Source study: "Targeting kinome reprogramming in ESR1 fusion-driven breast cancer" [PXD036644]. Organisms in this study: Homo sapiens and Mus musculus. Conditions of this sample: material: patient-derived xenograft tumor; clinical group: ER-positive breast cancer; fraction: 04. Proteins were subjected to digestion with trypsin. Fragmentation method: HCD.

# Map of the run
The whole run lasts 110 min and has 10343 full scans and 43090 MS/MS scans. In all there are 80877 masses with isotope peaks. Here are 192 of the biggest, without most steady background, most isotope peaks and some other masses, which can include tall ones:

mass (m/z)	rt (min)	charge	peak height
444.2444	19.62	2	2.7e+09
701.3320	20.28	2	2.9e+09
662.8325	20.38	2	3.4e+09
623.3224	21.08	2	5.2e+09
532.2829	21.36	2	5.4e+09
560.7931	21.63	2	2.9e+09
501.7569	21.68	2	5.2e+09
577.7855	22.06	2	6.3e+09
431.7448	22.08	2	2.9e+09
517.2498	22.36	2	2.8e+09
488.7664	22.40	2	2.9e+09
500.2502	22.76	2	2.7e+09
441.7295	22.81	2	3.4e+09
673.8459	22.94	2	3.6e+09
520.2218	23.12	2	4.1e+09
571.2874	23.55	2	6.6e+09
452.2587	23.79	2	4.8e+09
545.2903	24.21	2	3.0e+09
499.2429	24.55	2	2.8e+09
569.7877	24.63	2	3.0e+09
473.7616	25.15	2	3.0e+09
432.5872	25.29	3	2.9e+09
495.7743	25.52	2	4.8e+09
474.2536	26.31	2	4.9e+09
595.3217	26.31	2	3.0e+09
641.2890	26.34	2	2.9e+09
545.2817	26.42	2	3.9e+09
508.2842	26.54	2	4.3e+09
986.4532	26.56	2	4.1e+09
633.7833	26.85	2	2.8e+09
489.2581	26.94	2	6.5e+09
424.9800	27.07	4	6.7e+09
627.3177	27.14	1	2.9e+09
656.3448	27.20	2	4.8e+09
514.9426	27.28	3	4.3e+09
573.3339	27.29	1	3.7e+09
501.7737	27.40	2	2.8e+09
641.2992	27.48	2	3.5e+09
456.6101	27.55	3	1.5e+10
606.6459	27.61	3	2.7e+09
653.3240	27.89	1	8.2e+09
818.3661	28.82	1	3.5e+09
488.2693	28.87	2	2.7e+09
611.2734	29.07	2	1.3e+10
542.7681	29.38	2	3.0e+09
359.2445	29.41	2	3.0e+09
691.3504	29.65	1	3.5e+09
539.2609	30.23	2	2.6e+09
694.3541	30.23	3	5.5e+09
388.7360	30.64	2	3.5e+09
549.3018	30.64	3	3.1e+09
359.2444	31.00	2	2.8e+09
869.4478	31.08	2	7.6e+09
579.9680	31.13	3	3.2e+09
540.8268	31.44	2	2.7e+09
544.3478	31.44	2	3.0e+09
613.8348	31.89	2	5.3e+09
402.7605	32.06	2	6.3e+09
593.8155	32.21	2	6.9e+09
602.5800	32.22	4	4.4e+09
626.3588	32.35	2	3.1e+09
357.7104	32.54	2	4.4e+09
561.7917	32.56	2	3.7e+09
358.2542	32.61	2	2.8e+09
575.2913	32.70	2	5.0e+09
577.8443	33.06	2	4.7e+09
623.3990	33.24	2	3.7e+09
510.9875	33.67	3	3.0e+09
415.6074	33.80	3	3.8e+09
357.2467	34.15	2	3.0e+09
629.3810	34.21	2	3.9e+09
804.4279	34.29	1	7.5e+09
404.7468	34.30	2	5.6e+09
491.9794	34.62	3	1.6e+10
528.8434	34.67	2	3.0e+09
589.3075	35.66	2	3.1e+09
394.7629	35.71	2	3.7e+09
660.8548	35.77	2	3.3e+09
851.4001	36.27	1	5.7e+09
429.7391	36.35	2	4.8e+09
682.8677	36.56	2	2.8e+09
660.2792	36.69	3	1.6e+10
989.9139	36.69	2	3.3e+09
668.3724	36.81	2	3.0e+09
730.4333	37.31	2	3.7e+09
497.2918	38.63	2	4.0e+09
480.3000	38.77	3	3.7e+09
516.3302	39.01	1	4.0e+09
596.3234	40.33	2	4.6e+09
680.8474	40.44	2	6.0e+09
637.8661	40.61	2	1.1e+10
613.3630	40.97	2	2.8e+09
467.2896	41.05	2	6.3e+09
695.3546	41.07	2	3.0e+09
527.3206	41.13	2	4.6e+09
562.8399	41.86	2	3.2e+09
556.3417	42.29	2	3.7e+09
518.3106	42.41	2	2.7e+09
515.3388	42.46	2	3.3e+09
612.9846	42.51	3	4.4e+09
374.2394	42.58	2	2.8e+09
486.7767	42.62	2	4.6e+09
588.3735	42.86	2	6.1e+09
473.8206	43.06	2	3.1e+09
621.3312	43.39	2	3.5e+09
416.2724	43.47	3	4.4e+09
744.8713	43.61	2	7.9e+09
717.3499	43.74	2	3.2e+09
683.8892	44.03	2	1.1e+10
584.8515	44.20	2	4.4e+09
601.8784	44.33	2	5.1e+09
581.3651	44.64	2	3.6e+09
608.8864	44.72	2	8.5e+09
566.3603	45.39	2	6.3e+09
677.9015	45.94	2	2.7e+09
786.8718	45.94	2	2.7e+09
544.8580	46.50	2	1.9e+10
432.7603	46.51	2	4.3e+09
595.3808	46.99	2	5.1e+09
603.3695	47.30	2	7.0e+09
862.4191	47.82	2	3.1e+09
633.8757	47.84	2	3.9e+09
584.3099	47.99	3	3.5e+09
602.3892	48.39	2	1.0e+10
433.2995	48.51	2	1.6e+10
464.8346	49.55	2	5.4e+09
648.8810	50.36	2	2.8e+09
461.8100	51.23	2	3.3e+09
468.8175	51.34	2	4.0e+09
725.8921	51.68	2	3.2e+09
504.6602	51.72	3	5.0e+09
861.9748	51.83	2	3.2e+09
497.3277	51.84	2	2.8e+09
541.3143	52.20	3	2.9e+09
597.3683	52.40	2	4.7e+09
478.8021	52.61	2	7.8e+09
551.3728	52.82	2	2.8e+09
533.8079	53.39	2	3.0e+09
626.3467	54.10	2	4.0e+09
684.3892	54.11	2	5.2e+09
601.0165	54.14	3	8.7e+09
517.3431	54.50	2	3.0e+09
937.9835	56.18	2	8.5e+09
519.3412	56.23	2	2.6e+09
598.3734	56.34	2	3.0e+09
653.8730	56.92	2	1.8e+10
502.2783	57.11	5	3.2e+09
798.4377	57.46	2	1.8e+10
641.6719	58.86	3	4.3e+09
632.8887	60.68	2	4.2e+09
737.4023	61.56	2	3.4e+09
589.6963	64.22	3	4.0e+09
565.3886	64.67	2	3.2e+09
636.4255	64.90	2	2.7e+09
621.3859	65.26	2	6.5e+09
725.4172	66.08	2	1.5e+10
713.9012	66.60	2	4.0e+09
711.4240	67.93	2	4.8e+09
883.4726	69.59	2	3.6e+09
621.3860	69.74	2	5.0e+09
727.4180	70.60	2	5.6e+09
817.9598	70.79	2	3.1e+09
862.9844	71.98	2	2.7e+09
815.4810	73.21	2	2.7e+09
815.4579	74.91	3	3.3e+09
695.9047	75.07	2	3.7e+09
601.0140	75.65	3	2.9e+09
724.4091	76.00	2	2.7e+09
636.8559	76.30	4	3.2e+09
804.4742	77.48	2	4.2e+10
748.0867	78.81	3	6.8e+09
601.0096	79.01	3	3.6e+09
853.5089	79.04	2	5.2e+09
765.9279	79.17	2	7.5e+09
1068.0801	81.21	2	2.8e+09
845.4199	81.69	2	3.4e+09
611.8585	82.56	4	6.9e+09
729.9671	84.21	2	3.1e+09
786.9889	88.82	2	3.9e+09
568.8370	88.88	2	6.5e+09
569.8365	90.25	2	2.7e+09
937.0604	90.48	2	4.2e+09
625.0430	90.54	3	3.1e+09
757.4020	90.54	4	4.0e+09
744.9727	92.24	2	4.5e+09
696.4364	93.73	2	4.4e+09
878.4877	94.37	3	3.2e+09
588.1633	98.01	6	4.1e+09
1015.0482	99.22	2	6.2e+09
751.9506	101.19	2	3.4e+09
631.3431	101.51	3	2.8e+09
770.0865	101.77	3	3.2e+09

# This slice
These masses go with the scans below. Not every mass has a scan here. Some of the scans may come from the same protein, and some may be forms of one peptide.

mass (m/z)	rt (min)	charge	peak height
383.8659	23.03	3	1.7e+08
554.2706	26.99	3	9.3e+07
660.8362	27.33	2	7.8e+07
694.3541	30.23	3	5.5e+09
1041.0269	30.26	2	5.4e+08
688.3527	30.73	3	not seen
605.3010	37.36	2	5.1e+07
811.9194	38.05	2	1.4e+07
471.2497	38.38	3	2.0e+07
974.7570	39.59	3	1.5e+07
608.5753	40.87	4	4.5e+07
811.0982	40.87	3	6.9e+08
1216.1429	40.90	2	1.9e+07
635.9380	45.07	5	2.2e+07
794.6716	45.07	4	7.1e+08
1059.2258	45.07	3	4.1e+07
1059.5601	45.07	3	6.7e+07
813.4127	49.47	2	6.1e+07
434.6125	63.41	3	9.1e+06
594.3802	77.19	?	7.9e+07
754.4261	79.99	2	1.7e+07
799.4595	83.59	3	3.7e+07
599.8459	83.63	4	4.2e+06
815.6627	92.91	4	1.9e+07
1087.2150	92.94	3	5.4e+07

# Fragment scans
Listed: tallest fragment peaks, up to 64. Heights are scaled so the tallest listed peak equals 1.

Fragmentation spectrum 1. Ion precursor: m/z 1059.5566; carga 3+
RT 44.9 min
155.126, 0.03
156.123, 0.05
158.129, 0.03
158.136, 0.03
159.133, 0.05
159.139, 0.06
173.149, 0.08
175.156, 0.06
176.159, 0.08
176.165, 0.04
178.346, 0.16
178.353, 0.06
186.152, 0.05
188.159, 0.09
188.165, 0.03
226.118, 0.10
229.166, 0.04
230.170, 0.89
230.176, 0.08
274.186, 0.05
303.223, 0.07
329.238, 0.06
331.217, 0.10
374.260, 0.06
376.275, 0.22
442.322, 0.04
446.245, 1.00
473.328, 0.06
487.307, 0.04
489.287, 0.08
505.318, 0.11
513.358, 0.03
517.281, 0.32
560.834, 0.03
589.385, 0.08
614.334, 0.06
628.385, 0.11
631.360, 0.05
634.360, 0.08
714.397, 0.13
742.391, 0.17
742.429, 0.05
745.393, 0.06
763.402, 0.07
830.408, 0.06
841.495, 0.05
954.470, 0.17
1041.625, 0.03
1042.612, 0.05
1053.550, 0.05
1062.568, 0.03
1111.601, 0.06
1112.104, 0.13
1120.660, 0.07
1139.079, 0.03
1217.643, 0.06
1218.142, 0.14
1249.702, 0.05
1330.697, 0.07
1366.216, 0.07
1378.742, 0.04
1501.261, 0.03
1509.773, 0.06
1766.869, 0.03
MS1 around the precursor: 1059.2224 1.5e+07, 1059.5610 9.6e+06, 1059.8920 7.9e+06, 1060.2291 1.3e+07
Likeliest peptide: [TMT6plex]-TDAPQPDVK[TMT6plex]EEEEEK[TMT6plex]EEEK[TMT6plex] as its M+1 isotope
Certainty: 0.99
From: Calnexin (CANX, P27824, Homo sapiens)
Interpreted peaks:
| m/z | ion |
|---|---|
| 446.245 | b(2) |
| 230.170 | intact tag |
| 517.281 | b(3) |
| 376.275 | y(1) |
| 742.391 | b(5) |
| 954.470 | b(7) |
| 1218.142 | y(14)++ M+1 |
| 1112.104 | y(12)++ M+1 |
| 714.397 | a(5) |
| 505.318 | y(2) |
| 331.217 | b(1) |
| 226.118 | int. PQ |
| 489.287 | a(3) |
| 634.360 | y(3) |
| 303.223 | a(1) |
| 763.402 | y(4) |
| 1120.660 | y(5) |
| 614.334 | b(4) |
| 1217.643 | y(14)++ |
| 1111.601 | y(12)++ |
| 745.393 | y(4)-H2O |
| 1053.550 | b(8) |
| 1249.702 | y(6) |
| 1378.742 | y(7) |
| 487.307 | y(2)-H2O |
| 560.834 | y(5)++ |

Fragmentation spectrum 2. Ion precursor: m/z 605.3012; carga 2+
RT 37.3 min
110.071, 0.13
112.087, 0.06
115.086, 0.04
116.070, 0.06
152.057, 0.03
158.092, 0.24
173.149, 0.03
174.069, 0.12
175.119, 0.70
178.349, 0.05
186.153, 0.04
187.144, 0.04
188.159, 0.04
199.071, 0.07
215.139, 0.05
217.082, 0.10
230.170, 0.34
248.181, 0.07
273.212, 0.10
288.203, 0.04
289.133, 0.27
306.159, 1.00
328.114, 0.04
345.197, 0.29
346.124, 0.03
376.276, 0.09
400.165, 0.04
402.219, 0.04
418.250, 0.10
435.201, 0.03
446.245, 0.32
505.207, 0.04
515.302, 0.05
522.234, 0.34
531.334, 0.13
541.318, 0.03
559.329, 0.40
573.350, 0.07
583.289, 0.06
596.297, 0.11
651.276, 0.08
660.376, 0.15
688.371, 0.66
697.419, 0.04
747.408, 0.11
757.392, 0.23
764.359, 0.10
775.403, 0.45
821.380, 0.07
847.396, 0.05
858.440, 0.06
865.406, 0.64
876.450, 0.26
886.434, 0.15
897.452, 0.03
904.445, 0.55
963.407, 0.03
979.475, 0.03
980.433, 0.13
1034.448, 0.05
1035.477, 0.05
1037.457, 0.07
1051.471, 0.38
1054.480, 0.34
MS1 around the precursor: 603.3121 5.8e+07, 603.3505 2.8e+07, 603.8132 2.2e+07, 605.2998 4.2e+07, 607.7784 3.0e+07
Likeliest peptide: [TMT6plex]-DTLESEMR
Certainty: 0.99
From: DnaJ homolog subfamily C member 13 (DNAJC13, O75165, Homo sapiens)
Interpreted peaks:
| m/z | ion |
|---|---|
| 306.159 | y(2) |
| 175.119 | y(1) |
| 688.371 | b(4) |
| 865.406 | y(7) |
| 904.445 | b(6) |
| 775.403 | b(5) |
| 559.329 | b(3) |
| 522.234 | y(4) |
| 230.170 | intact tag |
| 446.245 | b(2) |
| 345.197 | b(1) |
| 289.133 | y(2)-NH3 |
| 876.450 | a(6) |
| 158.092 | y(1)-NH3 |
| 757.392 | b(5)-H2O |
| 886.434 | b(6)-H2O |
| 660.376 | a(4) |
| 531.334 | a(3) |
| 747.408 | a(5) |
| 596.297 | precursor-H2O++ |
| 764.359 | y(6) |
| 418.250 | a(2) |
| 217.082 | int. ES |
| 651.276 | y(5) |
| 199.071 | int. ES-H2O |
| 112.087 | Imm-R-NH3 |
| 215.139 | int. TL |
| 1035.477 | b(7) |
| 847.396 | y(7)-H2O |
| 505.207 | y(4)-NH3 |
| 328.114 | int. ESE-H2O |
| 187.144 | int. TL-CO |
| 541.318 | b(3)-H2O |
| 435.201 | y(3) |
| 346.124 | int. ESE |

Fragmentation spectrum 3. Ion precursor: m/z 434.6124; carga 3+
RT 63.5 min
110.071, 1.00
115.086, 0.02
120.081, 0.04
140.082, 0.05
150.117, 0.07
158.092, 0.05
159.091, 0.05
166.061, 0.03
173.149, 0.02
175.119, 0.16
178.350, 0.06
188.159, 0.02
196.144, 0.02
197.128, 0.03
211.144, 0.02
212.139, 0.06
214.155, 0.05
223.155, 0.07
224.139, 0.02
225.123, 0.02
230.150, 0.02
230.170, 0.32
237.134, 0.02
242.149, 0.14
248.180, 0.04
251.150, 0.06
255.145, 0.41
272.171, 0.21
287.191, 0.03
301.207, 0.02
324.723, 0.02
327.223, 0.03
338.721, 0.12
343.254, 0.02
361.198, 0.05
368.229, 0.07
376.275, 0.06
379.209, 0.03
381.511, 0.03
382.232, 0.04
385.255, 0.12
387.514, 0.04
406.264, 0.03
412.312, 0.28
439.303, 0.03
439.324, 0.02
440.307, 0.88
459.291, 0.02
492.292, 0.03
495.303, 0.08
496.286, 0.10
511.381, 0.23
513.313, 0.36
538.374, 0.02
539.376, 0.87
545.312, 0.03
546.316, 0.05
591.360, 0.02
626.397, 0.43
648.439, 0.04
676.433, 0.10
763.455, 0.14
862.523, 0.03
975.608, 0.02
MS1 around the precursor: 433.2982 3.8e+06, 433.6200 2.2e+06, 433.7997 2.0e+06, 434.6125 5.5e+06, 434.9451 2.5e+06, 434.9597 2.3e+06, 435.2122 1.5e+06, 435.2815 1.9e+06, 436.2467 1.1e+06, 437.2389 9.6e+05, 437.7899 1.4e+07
Likeliest peptide: [TMT6plex]-PLVHLQLPR
Certainty: 0.99
From: TBC1 domain family member 23 (TBC1D23, Q9NUY8, Homo sapiens)
Interpreted peaks:
| m/z | ion |
|---|---|
| 110.071 | Imm-H |
| 440.307 | b(2) |
| 539.376 | b(3) |
| 626.397 | y(5) |
| 255.145 | y(2)-NH3 |
| 513.313 | y(4) |
| 230.170 | intact tag |
| 412.312 | a(2) |
| 511.381 | a(3) |
| 272.171 | y(2) |
| 175.119 | y(1) |
| 763.455 | y(6) |
| 242.149 | int. LQ |
| 385.255 | y(3) |
| 338.721 | b(4)++ |
| 496.286 | y(4)-NH3 |
| 676.433 | b(4) |
| 495.303 | y(4)-H2O |
| 223.155 | int. HL-CO |
| 368.229 | y(3)-NH3 |
| 251.150 | int. HL |
| 158.092 | y(1)-NH3 |
| 214.155 | int. LQ-CO |
| 648.439 | a(4) |
| 382.232 | y(6)++ |
| 862.523 | y(7) |
| 327.223 | b(1) |
| 379.209 | int. HLQ |
| 492.292 | int. HLQL |
| 975.608 | y(8) |
| 237.134 | int. VH |
| 211.144 | int. LP |
| 459.291 | b(6)++ |

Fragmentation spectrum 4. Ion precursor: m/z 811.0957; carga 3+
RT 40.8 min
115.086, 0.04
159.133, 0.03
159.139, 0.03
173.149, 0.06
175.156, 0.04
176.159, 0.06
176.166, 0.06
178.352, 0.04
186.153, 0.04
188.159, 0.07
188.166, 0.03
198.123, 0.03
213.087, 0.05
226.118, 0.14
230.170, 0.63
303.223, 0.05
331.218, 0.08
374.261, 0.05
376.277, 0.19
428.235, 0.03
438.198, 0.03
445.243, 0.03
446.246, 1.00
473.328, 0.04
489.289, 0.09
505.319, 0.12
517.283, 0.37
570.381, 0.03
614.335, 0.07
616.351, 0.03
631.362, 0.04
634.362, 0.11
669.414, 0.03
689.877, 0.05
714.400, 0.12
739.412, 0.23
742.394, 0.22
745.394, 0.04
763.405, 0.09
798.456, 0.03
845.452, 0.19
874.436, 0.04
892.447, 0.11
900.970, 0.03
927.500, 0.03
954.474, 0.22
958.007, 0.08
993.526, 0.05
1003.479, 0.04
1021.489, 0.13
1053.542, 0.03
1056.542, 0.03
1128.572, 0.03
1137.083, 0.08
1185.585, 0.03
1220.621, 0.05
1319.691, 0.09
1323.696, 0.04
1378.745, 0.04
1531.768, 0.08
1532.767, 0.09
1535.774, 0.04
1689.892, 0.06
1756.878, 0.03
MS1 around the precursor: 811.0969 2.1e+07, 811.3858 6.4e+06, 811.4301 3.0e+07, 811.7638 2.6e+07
Likeliest peptide: [TMT6plex]-TDAPQPDVK[TMT6plex]EEEEEK[TMT6plex]
Certainty: 0.99
From: Calnexin (CANX, P27824, Homo sapiens)
Interpreted peaks:
| m/z | ion |
|---|---|
| 446.246 | b(2) |
| 230.170 | intact tag |
| 517.283 | b(3) |
| 739.412 | y(8)++ |
| 954.474 | b(7) |
| 742.394 | b(5) |
| 376.277 | y(1) |
| 845.452 | y(10)++ |
| 226.118 | int. PQ |
| 1021.489 | y(6) |
| 714.400 | a(5) |
| 505.319 | y(2) |
| 634.362 | y(3) |
| 892.447 | y(5) |
| 489.289 | a(3) |
| 763.405 | y(4) |
| 331.218 | b(1) |
| 958.007 | y(12)++ |
| 614.335 | b(4) |
| 1689.892 | y(10) |
| 993.526 | y(13)++ |
| 689.877 | y(7)++ |
| 213.087 | int. PD |
| 303.223 | a(1) |
| 1003.479 | y(6)-H2O |
| 1378.745 | y(7) |
| 874.436 | y(5)-H2O |
| 745.394 | y(4)-H2O |
| 798.456 | int. PDVK[TMT6plex]E |
| 1053.542 | b(8) |
| 428.235 | b(2)-H2O |
| 927.500 | int. PDVK[TMT6plex]EE |
| 438.198 | int. PQPD |
| 669.414 | int. PDVK[TMT6plex] |
| 900.970 | y(11)-NH3++ |
| 198.123 | int. PQ-CO |
| 616.351 | y(3)-H2O |

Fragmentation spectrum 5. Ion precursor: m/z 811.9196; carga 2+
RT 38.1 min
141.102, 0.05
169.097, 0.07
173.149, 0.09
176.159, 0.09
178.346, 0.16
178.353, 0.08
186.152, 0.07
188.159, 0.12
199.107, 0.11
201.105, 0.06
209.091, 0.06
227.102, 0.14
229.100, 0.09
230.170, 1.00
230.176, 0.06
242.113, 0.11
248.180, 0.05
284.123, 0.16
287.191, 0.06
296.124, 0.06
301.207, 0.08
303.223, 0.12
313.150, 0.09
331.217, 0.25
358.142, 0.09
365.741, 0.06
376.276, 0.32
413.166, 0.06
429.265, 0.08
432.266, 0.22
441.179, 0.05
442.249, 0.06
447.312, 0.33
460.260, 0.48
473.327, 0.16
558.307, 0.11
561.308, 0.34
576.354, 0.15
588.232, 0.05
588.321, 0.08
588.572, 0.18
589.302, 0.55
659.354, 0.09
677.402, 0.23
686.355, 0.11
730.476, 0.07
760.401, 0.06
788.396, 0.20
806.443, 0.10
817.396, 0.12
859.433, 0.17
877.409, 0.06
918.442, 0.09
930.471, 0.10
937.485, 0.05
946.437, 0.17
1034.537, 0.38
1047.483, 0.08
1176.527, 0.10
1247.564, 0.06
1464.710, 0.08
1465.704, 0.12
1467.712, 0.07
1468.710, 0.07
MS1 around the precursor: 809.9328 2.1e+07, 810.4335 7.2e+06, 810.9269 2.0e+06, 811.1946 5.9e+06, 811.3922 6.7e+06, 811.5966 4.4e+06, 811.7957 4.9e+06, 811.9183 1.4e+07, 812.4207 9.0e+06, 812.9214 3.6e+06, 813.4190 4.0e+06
Likeliest peptide: [TMT6plex]-TEEPMETEAK[TMT6plex]
Certainty: 0.99
From: Chromodomain-helicase-DNA-binding protein 4 (Chd4, Q6PDQ2, Mus musculus)
Interpreted peaks:
| m/z | ion |
|---|---|
| 230.170 | intact tag |
| 589.302 | b(3) |
| 460.260 | b(2) |
| 1034.537 | y(7) |
| 561.308 | a(3) |
| 447.312 | y(2) |
| 376.276 | y(1) |
| 331.217 | b(1) |
| 677.402 | y(4) |
| 432.266 | a(2) |
| 946.437 | b(6) |
| 576.354 | y(3) |
| 227.102 | int. EP |
| 817.396 | b(5) |
| 303.223 | a(1) |
| 686.355 | b(4) |
| 199.107 | int. EP-CO |
| 806.443 | y(5) |
| 1176.527 | b(8) |
| 918.442 | a(6) |
| 229.100 | int. PM |
| 358.142 | int. EPM |
| 1047.483 | b(7) |
| 201.105 | int. PM-CO |
| 1247.564 | b(9) |
| 442.249 | b(2)-H2O |
| 209.091 | int. EP-H2O |
| 937.485 | y(6) |
| 588.232 | int. PMETE |

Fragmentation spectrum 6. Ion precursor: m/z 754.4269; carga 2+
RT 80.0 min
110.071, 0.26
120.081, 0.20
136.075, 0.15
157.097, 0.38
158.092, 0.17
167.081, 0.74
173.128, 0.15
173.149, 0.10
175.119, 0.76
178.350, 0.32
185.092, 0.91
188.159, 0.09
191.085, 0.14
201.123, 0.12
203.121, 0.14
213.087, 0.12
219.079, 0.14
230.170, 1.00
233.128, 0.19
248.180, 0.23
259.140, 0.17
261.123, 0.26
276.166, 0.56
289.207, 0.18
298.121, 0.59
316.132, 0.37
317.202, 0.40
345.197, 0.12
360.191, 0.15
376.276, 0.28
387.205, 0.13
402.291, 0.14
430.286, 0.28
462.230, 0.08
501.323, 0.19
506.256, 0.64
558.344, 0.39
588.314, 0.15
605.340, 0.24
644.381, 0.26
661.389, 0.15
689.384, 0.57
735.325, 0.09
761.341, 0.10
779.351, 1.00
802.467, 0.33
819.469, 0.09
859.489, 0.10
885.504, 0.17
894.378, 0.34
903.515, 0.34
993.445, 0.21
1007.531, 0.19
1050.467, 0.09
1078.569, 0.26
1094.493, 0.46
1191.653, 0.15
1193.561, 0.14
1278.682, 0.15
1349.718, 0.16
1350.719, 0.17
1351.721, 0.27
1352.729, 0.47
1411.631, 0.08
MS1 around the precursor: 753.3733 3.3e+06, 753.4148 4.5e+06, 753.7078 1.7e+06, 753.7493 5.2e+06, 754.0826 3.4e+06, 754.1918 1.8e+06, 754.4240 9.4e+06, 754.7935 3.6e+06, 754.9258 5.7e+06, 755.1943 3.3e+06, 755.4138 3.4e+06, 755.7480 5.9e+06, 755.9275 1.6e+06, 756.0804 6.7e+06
Likeliest peptide: [TMT6plex]-SLAGMLTPYVAR
Certainty: 0.99
From: DnaJ homolog subfamily C member 13 (DNAJC13, O75165, Homo sapiens)
Interpreted peaks:
| m/z | ion |
|---|---|
| 230.170 | intact tag |
| 175.119 | y(1) |
| 689.384 | b(5) |
| 317.202 | b(1) |
| 558.344 | b(4) |
| 903.515 | b(7) |
| 802.467 | b(6) |
| 430.286 | b(2) |
| 1078.569 | y(10) |
| 605.340 | y(5) |
| 501.323 | b(3) |
| 1007.531 | y(9) |
| 289.207 | a(1) |
| 158.092 | y(1)-NH3 |
| 885.504 | b(7)-H2O |
| 588.314 | y(5)-NH3 |
| 661.389 | a(5) |
| 1191.653 | y(11) |
| 136.075 | Imm-Y |
| 360.191 | int. PYV |
| 402.291 | a(2) |
| 819.469 | y(7) |

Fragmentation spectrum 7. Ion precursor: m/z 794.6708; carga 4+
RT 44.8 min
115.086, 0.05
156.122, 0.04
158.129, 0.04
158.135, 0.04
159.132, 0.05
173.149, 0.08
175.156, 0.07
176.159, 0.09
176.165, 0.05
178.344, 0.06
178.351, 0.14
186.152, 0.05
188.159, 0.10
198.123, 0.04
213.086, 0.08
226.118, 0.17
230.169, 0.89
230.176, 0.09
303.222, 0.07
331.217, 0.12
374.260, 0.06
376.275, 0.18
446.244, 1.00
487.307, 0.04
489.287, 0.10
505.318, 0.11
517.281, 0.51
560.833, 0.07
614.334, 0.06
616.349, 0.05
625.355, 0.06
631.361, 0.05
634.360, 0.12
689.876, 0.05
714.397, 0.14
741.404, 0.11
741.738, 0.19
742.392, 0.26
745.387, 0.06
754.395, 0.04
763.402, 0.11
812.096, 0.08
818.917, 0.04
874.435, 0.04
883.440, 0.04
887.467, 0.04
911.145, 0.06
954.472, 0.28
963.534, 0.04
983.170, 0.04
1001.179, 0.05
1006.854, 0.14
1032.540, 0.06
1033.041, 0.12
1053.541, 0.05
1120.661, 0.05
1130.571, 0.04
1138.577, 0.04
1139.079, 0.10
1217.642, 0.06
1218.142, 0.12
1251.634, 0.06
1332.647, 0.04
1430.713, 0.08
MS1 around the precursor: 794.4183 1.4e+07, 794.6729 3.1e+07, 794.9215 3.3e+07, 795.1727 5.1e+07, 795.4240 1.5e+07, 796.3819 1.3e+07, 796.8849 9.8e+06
Against scan 4, the neutral mass is about 744.39 Da heavier. Shared peaks include that scan's b(4), b(5), b(7), b(8), y(1), y(2), y(3) and y(4). Moved by the same mass, divided by the ion's charge: that scan's y(10)++ to 1217.642 (y(14)++ here).
Likeliest peptide: [TMT6plex]-TDAPQPDVK[TMT6plex]EEEEEK[TMT6plex]EEEK[TMT6plex]
Certainty: 0.99
From: Calnexin (CANX, P27824, Homo sapiens)
Interpreted peaks:
| m/z | ion |
|---|---|
| 446.244 | b(2) |
| 230.169 | intact tag |
| 517.281 | b(3) |
| 954.472 | b(7) |
| 742.392 | b(5) |
| 741.738 | y(12)+++ M+1 |
| 376.275 | y(1) |
| 226.118 | int. PQ |
| 714.397 | a(5) |
| 634.360 | y(3) |
| 1218.142 | y(14)++ M+1 |
| 331.217 | b(1) |
| 763.402 | y(4) |
| 741.404 | y(12)+++ |
| 505.318 | y(2) |
| 489.287 | a(3) |
| 812.096 | y(14)+++ |
| 213.086 | int. PD |
| 303.222 | a(1) |
| 560.833 | y(5)++ |
| 1217.642 | y(14)++ |
| 614.334 | b(4) |
| 745.387 | y(4)-H2O |
| 625.355 | y(6)++ |
| 1053.541 | b(8) |
| 616.349 | y(3)-H2O |
| 1120.661 | y(5) |
| 689.876 | y(7)++ |
| 487.307 | y(2)-H2O |
| 754.395 | y(8)++ |
| 883.440 | y(10)++ |
| 198.123 | int. PQ-CO |
| 818.917 | y(9)++ |
| 874.435 | y(10)-H2O++ |

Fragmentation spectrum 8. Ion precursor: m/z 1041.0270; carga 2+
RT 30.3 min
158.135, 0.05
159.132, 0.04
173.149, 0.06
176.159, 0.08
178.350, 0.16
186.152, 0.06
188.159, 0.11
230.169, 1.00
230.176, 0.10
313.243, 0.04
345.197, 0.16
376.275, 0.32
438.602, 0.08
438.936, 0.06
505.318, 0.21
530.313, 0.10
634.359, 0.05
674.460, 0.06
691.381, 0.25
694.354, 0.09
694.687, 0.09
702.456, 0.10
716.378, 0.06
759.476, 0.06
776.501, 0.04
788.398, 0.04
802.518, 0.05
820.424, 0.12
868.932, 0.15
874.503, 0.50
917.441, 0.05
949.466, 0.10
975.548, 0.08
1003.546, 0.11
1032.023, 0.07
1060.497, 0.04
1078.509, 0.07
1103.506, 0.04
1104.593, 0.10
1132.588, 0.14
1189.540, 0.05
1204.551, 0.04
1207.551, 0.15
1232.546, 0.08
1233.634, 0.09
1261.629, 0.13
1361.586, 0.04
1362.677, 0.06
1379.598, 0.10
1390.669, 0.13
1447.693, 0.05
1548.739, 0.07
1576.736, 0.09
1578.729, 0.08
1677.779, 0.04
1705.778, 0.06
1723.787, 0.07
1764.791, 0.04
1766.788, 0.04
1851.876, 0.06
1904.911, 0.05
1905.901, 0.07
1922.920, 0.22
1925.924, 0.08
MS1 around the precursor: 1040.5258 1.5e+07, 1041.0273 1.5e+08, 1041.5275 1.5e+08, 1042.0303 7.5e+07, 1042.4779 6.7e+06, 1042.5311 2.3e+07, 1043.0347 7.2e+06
Likeliest peptide: [TMT6plex]-DK[TMT6plex]GDEEEEGEEK[TMT6plex]
Certainty: 0.99
From: Calnexin (CANX, P27824, Homo sapiens)
Interpreted peaks:
| m/z | ion |
|---|---|
| 230.169 | intact tag |
| 874.503 | b(4) |
| 376.275 | y(1) |
| 691.381 | y(4) |
| 505.318 | y(2) |
| 345.197 | b(1) |
| 1207.551 | y(8) |
| 868.932 | y(11)++ |
| 1132.588 | b(6) |
| 1261.629 | b(7) |
| 1390.669 | b(8) |
| 820.424 | y(5) |
| 1003.546 | b(5) |
| 1104.593 | a(6) |
| 530.313 | int. K[TMT6plex]GD |
| 1379.598 | y(10) |
| 702.456 | b(2) |
| 949.466 | y(6) |
| 1233.634 | a(7) |
| 1576.736 | b(10) |
| 975.548 | a(5) |
| 1548.739 | a(10) |
| 1032.023 | precursor-H2O++ |
| 1078.509 | y(7) |
| 1362.677 | a(8) |
| 674.460 | a(2) |
| 759.476 | b(3) |
| 1705.778 | b(11) |
| 1447.693 | b(9) |
| 634.359 | y(3) |
| 1189.540 | y(8)-H2O |
| 1060.497 | y(7)-H2O |
| 1361.586 | y(10)-H2O |
| 1677.779 | a(11) |

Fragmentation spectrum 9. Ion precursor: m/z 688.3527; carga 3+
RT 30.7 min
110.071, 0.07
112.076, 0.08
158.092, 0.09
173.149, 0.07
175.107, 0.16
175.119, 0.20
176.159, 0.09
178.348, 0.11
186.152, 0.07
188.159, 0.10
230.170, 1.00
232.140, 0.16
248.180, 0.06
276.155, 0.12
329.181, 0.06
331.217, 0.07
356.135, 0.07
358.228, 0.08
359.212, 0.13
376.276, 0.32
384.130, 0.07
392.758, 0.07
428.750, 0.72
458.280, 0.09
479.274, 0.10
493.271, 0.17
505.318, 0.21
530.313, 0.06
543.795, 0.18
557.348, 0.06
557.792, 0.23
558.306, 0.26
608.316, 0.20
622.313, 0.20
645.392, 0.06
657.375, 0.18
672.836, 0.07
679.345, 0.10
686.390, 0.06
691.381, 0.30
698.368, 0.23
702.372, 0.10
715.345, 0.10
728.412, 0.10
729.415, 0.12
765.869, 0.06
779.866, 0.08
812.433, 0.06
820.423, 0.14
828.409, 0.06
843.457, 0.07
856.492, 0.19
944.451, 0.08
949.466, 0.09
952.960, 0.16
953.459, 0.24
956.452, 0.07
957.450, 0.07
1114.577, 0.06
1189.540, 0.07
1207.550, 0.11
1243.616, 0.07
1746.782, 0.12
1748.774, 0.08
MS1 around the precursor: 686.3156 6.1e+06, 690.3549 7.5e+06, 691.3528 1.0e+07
Likeliest peptide: [TMT6plex]-D[Dehydrated]K[TMT6plex]GDEEEEGEEK[TMT6plex]
Certainty: 0.45
Could also be: [TMT6plex]-DK[TMT6plex]GD[Dehydrated]EEEEGEEK[TMT6plex] [0.45]
Positional isomers that this scan does not fully resolve.
From: Calnexin (CANX, P27824, Homo sapiens)
Interpreted peaks, taking the likeliest candidate:
| m/z | ion |
|---|---|
| 230.170 | intact tag |
| 428.750 | b(4)++ |
| 376.276 | y(1) |
| 691.381 | y(4) |
| 557.792 | b(6)++ |
| 505.318 | y(2) |
| 622.313 | b(7)++ |
| 856.492 | b(4) |
| 493.271 | b(5)++ |
| 820.423 | y(5) |
| 1207.550 | y(8) |
| 715.345 | b(9)++ |
| 949.466 | y(6) |
| 779.866 | b(10)++ |
| 1243.616 | b(7) |
| 1189.540 | y(8)-H2O |
| 1114.577 | b(6) |
| 530.313 | int. K[TMT6plex]GD |

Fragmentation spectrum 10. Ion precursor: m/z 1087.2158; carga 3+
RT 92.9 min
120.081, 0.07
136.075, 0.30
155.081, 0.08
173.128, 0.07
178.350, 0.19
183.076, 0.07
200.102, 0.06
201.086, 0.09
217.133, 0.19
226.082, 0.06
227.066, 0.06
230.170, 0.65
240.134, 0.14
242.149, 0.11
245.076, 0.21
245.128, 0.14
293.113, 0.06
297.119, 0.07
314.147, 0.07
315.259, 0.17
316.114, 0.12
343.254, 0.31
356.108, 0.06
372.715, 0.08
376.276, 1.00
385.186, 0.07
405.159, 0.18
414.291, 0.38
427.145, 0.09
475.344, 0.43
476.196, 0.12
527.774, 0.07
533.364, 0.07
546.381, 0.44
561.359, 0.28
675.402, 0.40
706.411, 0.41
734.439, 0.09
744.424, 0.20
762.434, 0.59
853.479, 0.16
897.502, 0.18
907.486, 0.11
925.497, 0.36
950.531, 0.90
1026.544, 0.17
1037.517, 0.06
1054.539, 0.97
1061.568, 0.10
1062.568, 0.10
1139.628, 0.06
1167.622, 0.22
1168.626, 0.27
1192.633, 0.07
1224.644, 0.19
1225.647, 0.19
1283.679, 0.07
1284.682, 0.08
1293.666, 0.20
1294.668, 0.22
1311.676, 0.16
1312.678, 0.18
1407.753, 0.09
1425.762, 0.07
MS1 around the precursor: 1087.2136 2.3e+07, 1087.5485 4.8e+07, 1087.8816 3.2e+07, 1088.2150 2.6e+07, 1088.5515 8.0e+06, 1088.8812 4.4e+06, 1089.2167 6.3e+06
Likeliest peptide: [TMT6plex]-IAFNSYELGSLQAEDEANQPFC[Carbamidomethyl]AVK[TMT6plex]
Certainty: 0.99
From: Protein kinase C delta type (PRKCD, Q05655, Homo sapiens)
Interpreted peaks:
| m/z | ion |
|---|---|
| 376.276 | y(1) |
| 1054.539 | b(7) |
| 950.531 | y(6) |
| 230.170 | intact tag |
| 762.434 | b(5) |
| 546.381 | y(3) |
| 475.344 | y(2) |
| 706.411 | y(4) |
| 675.402 | b(4) |
| 414.291 | b(2) |
| 925.497 | b(6) |
| 343.254 | b(1) |
| 136.075 | Imm-Y |
| 561.359 | b(3) |
| 1168.626 | b(8) M+1 |
| 1167.622 | b(8) |
| 1294.668 | b(10)-H2O M+1 |
| 245.076 | int. ED |
| 1293.666 | b(10)-H2O |
| 744.424 | b(5)-H2O |
| 1225.647 | b(9) M+1 |
| 1224.644 | b(9) |
| 217.133 | int. PF-CO |
| 897.502 | a(6) |
| 1312.678 | b(10) M+1 |
| 405.159 | int. PFC[Carbamidomethyl] |
| 1026.544 | a(7) |
| 315.259 | a(1) |
| 1311.676 | b(10) |
| 853.479 | y(5) |
| 245.128 | int. PF |
| 476.196 | int. PFC[Carbamidomethyl]A |
| 316.114 | int. AED |
| 242.149 | int. LQ |
| 907.486 | b(6)-H2O |
| 1062.568 | y(7)-NH3 M+1 |
| 1061.568 | y(7)-NH3 |
| 734.439 | a(5) |
| 201.086 | int. AE |
| 1284.682 | a(10) M+1 |
| 1283.679 | a(10) |
| 1192.633 | y(8) |
| 183.076 | int. AE-H2O |
| 533.364 | a(3) |
| 120.081 | Imm-F |
| 314.147 | int. ANQ |
| 227.066 | int. ED-H2O |
| 293.113 | int. YE |
| 1139.628 | a(8) |
| 1037.517 | b(7)-NH3 |
| 200.102 | int. QA |

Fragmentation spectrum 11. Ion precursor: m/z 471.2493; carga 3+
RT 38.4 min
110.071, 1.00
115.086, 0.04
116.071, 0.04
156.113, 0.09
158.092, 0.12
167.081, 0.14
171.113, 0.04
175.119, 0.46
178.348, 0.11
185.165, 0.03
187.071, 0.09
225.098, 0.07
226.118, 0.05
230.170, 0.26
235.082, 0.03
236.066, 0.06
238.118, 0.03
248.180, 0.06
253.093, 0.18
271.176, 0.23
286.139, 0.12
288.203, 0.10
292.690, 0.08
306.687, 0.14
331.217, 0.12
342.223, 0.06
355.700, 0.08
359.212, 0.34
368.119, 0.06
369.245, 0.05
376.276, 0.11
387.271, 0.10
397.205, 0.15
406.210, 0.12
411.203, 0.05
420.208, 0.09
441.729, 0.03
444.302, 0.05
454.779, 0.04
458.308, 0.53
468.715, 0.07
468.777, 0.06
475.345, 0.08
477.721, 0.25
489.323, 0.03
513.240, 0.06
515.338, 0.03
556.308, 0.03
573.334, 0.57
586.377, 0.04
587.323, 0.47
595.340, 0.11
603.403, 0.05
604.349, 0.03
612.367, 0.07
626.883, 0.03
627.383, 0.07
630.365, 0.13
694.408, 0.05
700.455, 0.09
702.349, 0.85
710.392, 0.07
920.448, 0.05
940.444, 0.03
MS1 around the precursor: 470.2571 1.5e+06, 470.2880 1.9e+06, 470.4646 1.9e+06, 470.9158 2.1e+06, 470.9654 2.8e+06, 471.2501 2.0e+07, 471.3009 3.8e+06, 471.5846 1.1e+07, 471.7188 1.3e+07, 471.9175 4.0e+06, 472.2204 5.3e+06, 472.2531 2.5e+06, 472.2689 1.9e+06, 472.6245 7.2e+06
Likeliest peptide: [TMT6plex]-EIDDHDAVLR
Certainty: 0.99
From: Beta-galactoside alpha-2,6-sialyltransferase 1 (ST6GAL1, P15907, Homo sapiens)
Interpreted peaks:
| m/z | ion |
|---|---|
| 110.071 | Imm-H |
| 702.349 | b(4) |
| 573.334 | y(5) |
| 458.308 | y(4) |
| 587.323 | b(3) |
| 175.119 | y(1) |
| 359.212 | b(1) |
| 230.170 | intact tag |
| 477.721 | b(6)++ |
| 271.176 | y(2)-NH3 |
| 253.093 | int. DH |
| 331.217 | a(1) |
| 286.139 | int. DAV |
| 158.092 | y(1)-NH3 |
| 387.271 | y(3) |
| 288.203 | y(2) |
| 420.208 | b(5)++ |
| 187.071 | int. DA |
| 355.700 | y(6)++ |
| 225.098 | int. DH-CO |
| 468.715 | b(6)-H2O++ |
| 710.392 | y(6) |
| 513.240 | b(7)++ |
| 368.119 | int. DDH |
| 444.302 | a(2) |
| 411.203 | b(5)-H2O++ |
| 171.113 | int. AV |
| 556.308 | y(5)-NH3 |
| 940.444 | y(8) |

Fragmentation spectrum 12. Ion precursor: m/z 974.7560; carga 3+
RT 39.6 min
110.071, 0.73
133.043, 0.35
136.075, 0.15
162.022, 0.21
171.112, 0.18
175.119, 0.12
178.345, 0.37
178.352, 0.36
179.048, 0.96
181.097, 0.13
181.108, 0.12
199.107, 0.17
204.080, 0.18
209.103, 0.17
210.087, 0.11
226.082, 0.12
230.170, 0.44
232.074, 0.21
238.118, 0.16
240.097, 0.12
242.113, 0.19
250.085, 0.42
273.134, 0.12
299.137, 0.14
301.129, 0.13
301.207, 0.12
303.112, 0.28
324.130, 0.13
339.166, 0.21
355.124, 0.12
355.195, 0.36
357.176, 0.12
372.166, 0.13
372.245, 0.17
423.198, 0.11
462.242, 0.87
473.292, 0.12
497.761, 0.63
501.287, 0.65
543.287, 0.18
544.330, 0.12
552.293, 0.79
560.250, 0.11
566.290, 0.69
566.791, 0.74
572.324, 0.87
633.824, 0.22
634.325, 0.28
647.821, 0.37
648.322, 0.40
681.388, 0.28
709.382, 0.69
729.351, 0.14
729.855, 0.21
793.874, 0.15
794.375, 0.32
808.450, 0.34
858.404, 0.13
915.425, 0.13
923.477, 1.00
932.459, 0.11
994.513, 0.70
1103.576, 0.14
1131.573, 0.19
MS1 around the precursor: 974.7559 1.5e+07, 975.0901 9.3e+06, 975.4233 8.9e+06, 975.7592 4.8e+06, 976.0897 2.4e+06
Likeliest peptide: [TMT6plex]-AAEAHVDAHYYEQNEQPTGTC[Carbamidomethyl]AAC[Carbamidomethyl]
Certainty: 0.99
From: Adenosine kinase (ADK, P55263, Homo sapiens)
Interpreted peaks:
| m/z | ion |
|---|---|
| 923.477 | b(7) |
| 179.048 | y(1) |
| 572.324 | b(4) |
| 462.242 | b(7)++ |
| 566.791 | b(9)++ M+1 |
| 110.071 | Imm-H |
| 994.513 | b(8) |
| 709.382 | b(5) |
| 566.290 | b(9)++ |
| 501.287 | b(3) |
| 497.761 | b(8)++ |
| 230.170 | intact tag |
| 250.085 | y(2) |
| 648.322 | b(10)++ M+1 |
| 647.821 | b(10)++ |
| 355.195 | b(5)++ |
| 133.043 | Imm-C(cam) |
| 808.450 | b(6) |
| 681.388 | a(5) |
| 303.112 | y(3)-H2O |
| 729.855 | b(11)++ M+1 |
| 232.074 | y(2)-H2O |
| 1131.573 | b(9) |
| 171.112 | int. PT-CO |
| 199.107 | int. PT |
| 209.103 | int. AH |
| 372.245 | b(2) |
| 136.075 | Imm-Y |
| 793.874 | b(12)++ |
| 729.351 | b(11)++ |
| 1103.576 | a(9) |
| 181.097 | int. PT-H2O |
| 301.129 | int. HY |
| 372.166 | int. AHY |
| 324.130 | int. DAH |
| 473.292 | a(3) |
| 181.108 | int. AH-CO |
| 301.207 | b(1) |
| 544.330 | a(4) |
| 273.134 | int. HY-CO |
| 357.176 | int. PTGT |
| 423.198 | int. AHVD |

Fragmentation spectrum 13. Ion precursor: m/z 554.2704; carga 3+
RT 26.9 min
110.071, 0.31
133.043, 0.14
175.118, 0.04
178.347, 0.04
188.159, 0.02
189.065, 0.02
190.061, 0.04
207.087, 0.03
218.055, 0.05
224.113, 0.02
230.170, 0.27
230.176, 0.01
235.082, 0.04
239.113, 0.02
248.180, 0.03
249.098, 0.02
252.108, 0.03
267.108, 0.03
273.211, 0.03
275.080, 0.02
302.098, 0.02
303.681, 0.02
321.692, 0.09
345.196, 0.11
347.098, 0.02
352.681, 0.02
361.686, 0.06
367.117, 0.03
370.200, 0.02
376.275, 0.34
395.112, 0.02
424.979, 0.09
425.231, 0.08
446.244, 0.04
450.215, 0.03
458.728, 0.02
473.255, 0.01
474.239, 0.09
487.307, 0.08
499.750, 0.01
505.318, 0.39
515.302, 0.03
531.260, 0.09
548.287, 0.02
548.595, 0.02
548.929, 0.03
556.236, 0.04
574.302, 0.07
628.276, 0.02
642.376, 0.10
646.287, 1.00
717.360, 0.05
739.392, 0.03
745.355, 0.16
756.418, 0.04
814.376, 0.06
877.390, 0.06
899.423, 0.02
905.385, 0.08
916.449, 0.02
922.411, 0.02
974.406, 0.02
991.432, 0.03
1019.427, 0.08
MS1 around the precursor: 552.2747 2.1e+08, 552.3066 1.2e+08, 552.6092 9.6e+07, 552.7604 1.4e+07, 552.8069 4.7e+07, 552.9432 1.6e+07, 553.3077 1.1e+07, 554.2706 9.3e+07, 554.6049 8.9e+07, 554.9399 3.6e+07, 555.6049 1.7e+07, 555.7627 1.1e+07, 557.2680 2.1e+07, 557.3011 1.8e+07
Likeliest peptide: [TMT6plex]-DEGDVC[Carbamidomethyl]NHEK[TMT6plex]
Certainty: 0.99
From: Calcium uptake protein 1, mitochondrial (MICU1, Q9BPX6, Homo sapiens)
Interpreted peaks:
| m/z | ion |
|---|---|
| 646.287 | b(4) |
| 505.318 | y(2) |
| 376.275 | y(1) |
| 110.071 | Imm-H |
| 230.170 | intact tag |
| 745.355 | b(5) |
| 133.043 | Imm-C(cam) |
| 345.196 | b(1) |
| 642.376 | y(3) |
| 321.692 | y(3)++ |
| 474.239 | b(2) |
| 531.260 | b(3) |
| 1019.427 | b(7) |
| 487.307 | y(2)-H2O |
| 905.385 | b(6) |
| 877.390 | a(6) |
| 717.360 | a(5) |
| 756.418 | y(4) |
| 446.244 | a(2) |
| 450.215 | y(5)-NH3++ |
| 739.392 | y(4)-NH3 |
| 991.432 | a(7) |
| 267.108 | int. HE |
| 548.929 | precursor-NH3+++ M+1 |
| 252.108 | int. NH |
| 899.423 | y(5)-NH3 |
| 239.113 | int. HE-CO |
| 275.080 | int. C[Carbamidomethyl]N |
| 916.449 | y(5) |
| 458.728 | y(5)++ |
| 628.276 | b(4)-H2O |
| 370.200 | y(4)-NH3++ |
| 302.098 | int. EGD |
| 548.595 | precursor-NH3+++ |
| 224.113 | int. NH-CO |
| 249.098 | int. HE-H2O |
| 499.750 | y(6)-NH3++ |

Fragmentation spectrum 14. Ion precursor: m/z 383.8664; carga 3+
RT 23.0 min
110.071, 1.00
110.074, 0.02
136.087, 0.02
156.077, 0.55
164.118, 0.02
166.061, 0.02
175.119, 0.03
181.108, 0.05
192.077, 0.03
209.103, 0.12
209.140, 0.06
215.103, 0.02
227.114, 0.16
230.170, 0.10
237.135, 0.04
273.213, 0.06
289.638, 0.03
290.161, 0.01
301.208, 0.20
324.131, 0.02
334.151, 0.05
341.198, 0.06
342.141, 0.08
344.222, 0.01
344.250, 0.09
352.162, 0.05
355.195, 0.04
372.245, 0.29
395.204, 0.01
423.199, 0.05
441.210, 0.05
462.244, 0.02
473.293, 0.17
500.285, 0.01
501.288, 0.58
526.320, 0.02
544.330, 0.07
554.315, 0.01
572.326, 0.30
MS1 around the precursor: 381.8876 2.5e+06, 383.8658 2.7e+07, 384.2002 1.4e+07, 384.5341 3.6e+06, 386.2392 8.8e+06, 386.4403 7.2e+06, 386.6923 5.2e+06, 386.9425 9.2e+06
Compared with scan 12, this peptide measures about 1772.67 Da lighter. Shared peaks include scan 12's b(1), b(2), b(3), b(4), b(5)++ and b(7)++.
Likeliest peptide: [TMT6plex]-AAEAHVDAH
Certainty: 0.99
From: Adenosine kinase (ADK, P55263, Homo sapiens)
Interpreted peaks:
| m/z | ion |
|---|---|
| 110.071 | Imm-H |
| 501.288 | b(3) |
| 156.077 | y(1) |
| 572.326 | b(4) |
| 372.245 | b(2) |
| 301.208 | b(1) |
| 473.293 | a(3) |
| 227.114 | y(2) |
| 209.103 | y(2)-H2O |
| 230.170 | intact tag |
| 344.250 | a(2) |
| 342.141 | y(3) |
| 544.330 | a(4) |
| 273.213 | a(1) |
| 209.140 | int. HV-CO |
| 352.162 | int. HVD |
| 441.210 | y(4) |
| 423.199 | y(4)-H2O |
| 237.135 | int. HV |
| 355.195 | b(5)++ |
| 289.638 | y(5)++ |
| 215.103 | int. VD |
| 324.131 | y(3)-H2O |
| 462.244 | b(7)++ |
| 554.315 | b(4)-H2O |

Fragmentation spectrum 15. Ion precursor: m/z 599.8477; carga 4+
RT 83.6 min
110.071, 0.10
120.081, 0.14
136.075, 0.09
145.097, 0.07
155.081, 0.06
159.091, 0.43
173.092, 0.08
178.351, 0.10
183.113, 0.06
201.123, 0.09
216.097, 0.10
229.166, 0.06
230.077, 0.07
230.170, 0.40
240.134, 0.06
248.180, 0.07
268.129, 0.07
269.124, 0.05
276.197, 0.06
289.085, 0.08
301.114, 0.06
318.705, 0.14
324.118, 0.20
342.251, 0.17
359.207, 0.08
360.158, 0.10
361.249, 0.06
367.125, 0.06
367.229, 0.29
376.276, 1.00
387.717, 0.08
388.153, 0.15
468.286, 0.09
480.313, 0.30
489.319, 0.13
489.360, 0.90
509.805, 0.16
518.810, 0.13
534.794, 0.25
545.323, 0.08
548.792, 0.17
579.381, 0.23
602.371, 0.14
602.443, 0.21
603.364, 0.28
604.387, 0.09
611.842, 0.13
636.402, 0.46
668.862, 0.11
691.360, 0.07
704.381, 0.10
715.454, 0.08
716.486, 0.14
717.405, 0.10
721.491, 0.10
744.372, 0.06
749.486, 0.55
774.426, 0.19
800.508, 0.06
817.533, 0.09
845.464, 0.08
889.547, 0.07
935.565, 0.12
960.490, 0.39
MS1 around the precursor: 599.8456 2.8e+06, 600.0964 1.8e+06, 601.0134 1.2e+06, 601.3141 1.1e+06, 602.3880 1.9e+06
Likeliest peptide: [TMT6plex]-HLVGLWTADNATATNLLK[TMT6plex]
Certainty: 0.99
From: DnaJ homolog subfamily C member 13 (DNAJC13, O75165, Homo sapiens)
Interpreted peaks:
| m/z | ion |
|---|---|
| 376.276 | y(1) |
| 489.360 | y(2) |
| 749.486 | b(5) |
| 636.402 | b(4) |
| 159.091 | Imm-W |
| 230.170 | intact tag |
| 480.313 | b(2) |
| 367.229 | b(1) |
| 579.381 | b(3) |
| 602.443 | y(3) |
| 509.805 | b(7)-H2O++ |
| 716.486 | y(4) |
| 318.705 | b(4)++ |
| 518.810 | b(7)++ |
| 611.842 | b(9)++ |
| 935.565 | b(6) |
| 668.862 | b(10)++ |
| 110.071 | Imm-H |
| 704.381 | b(11)++ |
| 721.491 | a(5) |
| 216.097 | int. TN |
| 468.286 | b(6)++ |
| 817.533 | y(5) |
| 173.092 | int. TA |
| 545.323 | b(8)-H2O++ |
| 230.077 | int. DN |
| 145.097 | int. TA-CO |
| 301.114 | int. ADN |
| 155.081 | int. TA-H2O |
| 800.508 | y(5)-NH3 |

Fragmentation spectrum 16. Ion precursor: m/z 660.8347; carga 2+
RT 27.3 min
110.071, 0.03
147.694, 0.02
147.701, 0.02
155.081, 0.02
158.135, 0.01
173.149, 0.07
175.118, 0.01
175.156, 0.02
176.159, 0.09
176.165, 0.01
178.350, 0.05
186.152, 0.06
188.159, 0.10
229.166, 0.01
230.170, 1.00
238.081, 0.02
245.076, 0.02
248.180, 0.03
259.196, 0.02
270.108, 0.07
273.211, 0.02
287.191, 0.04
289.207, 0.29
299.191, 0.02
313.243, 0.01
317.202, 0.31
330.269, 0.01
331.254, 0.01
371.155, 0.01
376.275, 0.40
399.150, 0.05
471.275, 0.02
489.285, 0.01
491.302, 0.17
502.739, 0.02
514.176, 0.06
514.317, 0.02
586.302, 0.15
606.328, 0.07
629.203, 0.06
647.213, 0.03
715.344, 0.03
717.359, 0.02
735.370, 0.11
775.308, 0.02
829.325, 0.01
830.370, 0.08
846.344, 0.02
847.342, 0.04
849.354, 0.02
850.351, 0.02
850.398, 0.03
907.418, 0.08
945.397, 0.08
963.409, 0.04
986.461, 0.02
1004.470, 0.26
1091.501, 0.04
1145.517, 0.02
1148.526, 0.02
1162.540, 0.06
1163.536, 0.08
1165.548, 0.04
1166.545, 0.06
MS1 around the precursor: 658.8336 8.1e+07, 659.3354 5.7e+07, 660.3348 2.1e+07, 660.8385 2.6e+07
Likeliest peptide: [TMT6plex]-SPGDEDDK[TMT6plex]
Certainty: 0.99
From: Hepatoma-derived growth factor-related protein 3 (HDGFL3, Q9Y3E1, Homo sapiens)
Interpreted peaks:
| m/z | ion |
|---|---|
| 230.170 | intact tag |
| 376.275 | y(1) |
| 317.202 | b(1) |
| 289.207 | a(1) |
| 1004.470 | y(7) |
| 491.302 | y(2) |
| 586.302 | b(4) |
| 735.370 | y(4) |
| 945.397 | b(7) |
| 907.418 | y(6) |
| 830.370 | b(6) |
| 270.108 | int. PGD |
| 606.328 | y(3) |
| 514.176 | int. PGDED |
| 629.203 | int. PGDEDD |
| 399.150 | int. PGDE |
| 850.398 | y(5) |
| 715.344 | b(5) |
| 717.359 | y(4)-H2O |
| 471.275 | b(3) |
| 502.739 | y(7)++ |
| 986.461 | y(7)-H2O |
| 245.076 | int. DE |
| 155.081 | int. PG |

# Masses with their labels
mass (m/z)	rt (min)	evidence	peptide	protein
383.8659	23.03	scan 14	[TMT6plex]-AAEAHVDAH	ADK
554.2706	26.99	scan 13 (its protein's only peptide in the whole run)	[TMT6plex]-DEGDVC[Carbamidomethyl]NHEK[TMT6plex]	MICU1 (rests on one peptide)
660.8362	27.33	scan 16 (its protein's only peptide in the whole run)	[TMT6plex]-SPGDEDDK[TMT6plex]	HDGFL3 (rests on one peptide)
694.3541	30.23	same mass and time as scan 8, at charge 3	[TMT6plex]-DK[TMT6plex]GDEEEEGEEK[TMT6plex]	CANX
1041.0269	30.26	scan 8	[TMT6plex]-DK[TMT6plex]GDEEEEGEEK[TMT6plex]	CANX
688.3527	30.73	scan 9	[TMT6plex]-D[Dehydrated]K[TMT6plex]GDEEEEGEEK[TMT6plex] (site uncertain)	CANX
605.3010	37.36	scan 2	[TMT6plex]-DTLESEMR	DNAJC13
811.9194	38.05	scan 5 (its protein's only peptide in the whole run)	[TMT6plex]-TEEPMETEAK[TMT6plex]	Chd4 (rests on one peptide)
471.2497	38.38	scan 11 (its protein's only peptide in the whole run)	[TMT6plex]-EIDDHDAVLR	ST6GAL1 (rests on one peptide)
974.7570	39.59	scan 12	[TMT6plex]-AAEAHVDAHYYEQNEQPTGTC[Carbamidomethyl]AAC[Carbamidomethyl]	ADK
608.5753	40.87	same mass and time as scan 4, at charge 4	[TMT6plex]-TDAPQPDVK[TMT6plex]EEEEEK[TMT6plex]	CANX
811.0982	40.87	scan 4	[TMT6plex]-TDAPQPDVK[TMT6plex]EEEEEK[TMT6plex]	CANX
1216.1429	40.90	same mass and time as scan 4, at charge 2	[TMT6plex]-TDAPQPDVK[TMT6plex]EEEEEK[TMT6plex]	CANX
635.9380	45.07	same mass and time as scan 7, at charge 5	[TMT6plex]-TDAPQPDVK[TMT6plex]EEEEEK[TMT6plex]EEEK[TMT6plex]	CANX
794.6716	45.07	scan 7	[TMT6plex]-TDAPQPDVK[TMT6plex]EEEEEK[TMT6plex]EEEK[TMT6plex]	CANX
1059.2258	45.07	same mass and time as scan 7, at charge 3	[TMT6plex]-TDAPQPDVK[TMT6plex]EEEEEK[TMT6plex]EEEK[TMT6plex]	CANX
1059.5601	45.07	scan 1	[TMT6plex]-TDAPQPDVK[TMT6plex]EEEEEK[TMT6plex]EEEK[TMT6plex] as its M+1 isotope	CANX
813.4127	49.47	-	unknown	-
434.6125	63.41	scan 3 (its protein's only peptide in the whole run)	[TMT6plex]-PLVHLQLPR	TBC1D23 (rests on one peptide)
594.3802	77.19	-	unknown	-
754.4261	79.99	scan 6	[TMT6plex]-SLAGMLTPYVAR	DNAJC13
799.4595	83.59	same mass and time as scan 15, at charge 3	[TMT6plex]-HLVGLWTADNATATNLLK[TMT6plex]	DNAJC13
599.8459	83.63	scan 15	[TMT6plex]-HLVGLWTADNATATNLLK[TMT6plex]	DNAJC13
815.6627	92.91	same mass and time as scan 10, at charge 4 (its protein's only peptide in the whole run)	[TMT6plex]-IAFNSYELGSLQAEDEANQPFC[Carbamidomethyl]AVK[TMT6plex]	PRKCD (rests on one peptide)
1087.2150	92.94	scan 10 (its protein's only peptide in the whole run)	[TMT6plex]-IAFNSYELGSLQAEDEANQPFC[Carbamidomethyl]AVK[TMT6plex]	PRKCD (rests on one peptide)

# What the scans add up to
- Scans 1, 4, 7, 8 and 9: 3 peptides of Calnexin (CANX, P27824, Homo sapiens). These scans cover residues 517-547 of its 592 residues.
- Scans 2, 6 and 15: 3 peptides of DnaJ homolog subfamily C member 13 (DNAJC13, O75165, Homo sapiens). These scans cover residues 636-653, 786-793 and 1608-1619 of its 2243 residues.
- Scans 12 and 14: 2 peptides of Adenosine kinase (ADK, P55263, Homo sapiens). These scans cover residues 120-143 of its 362 residues.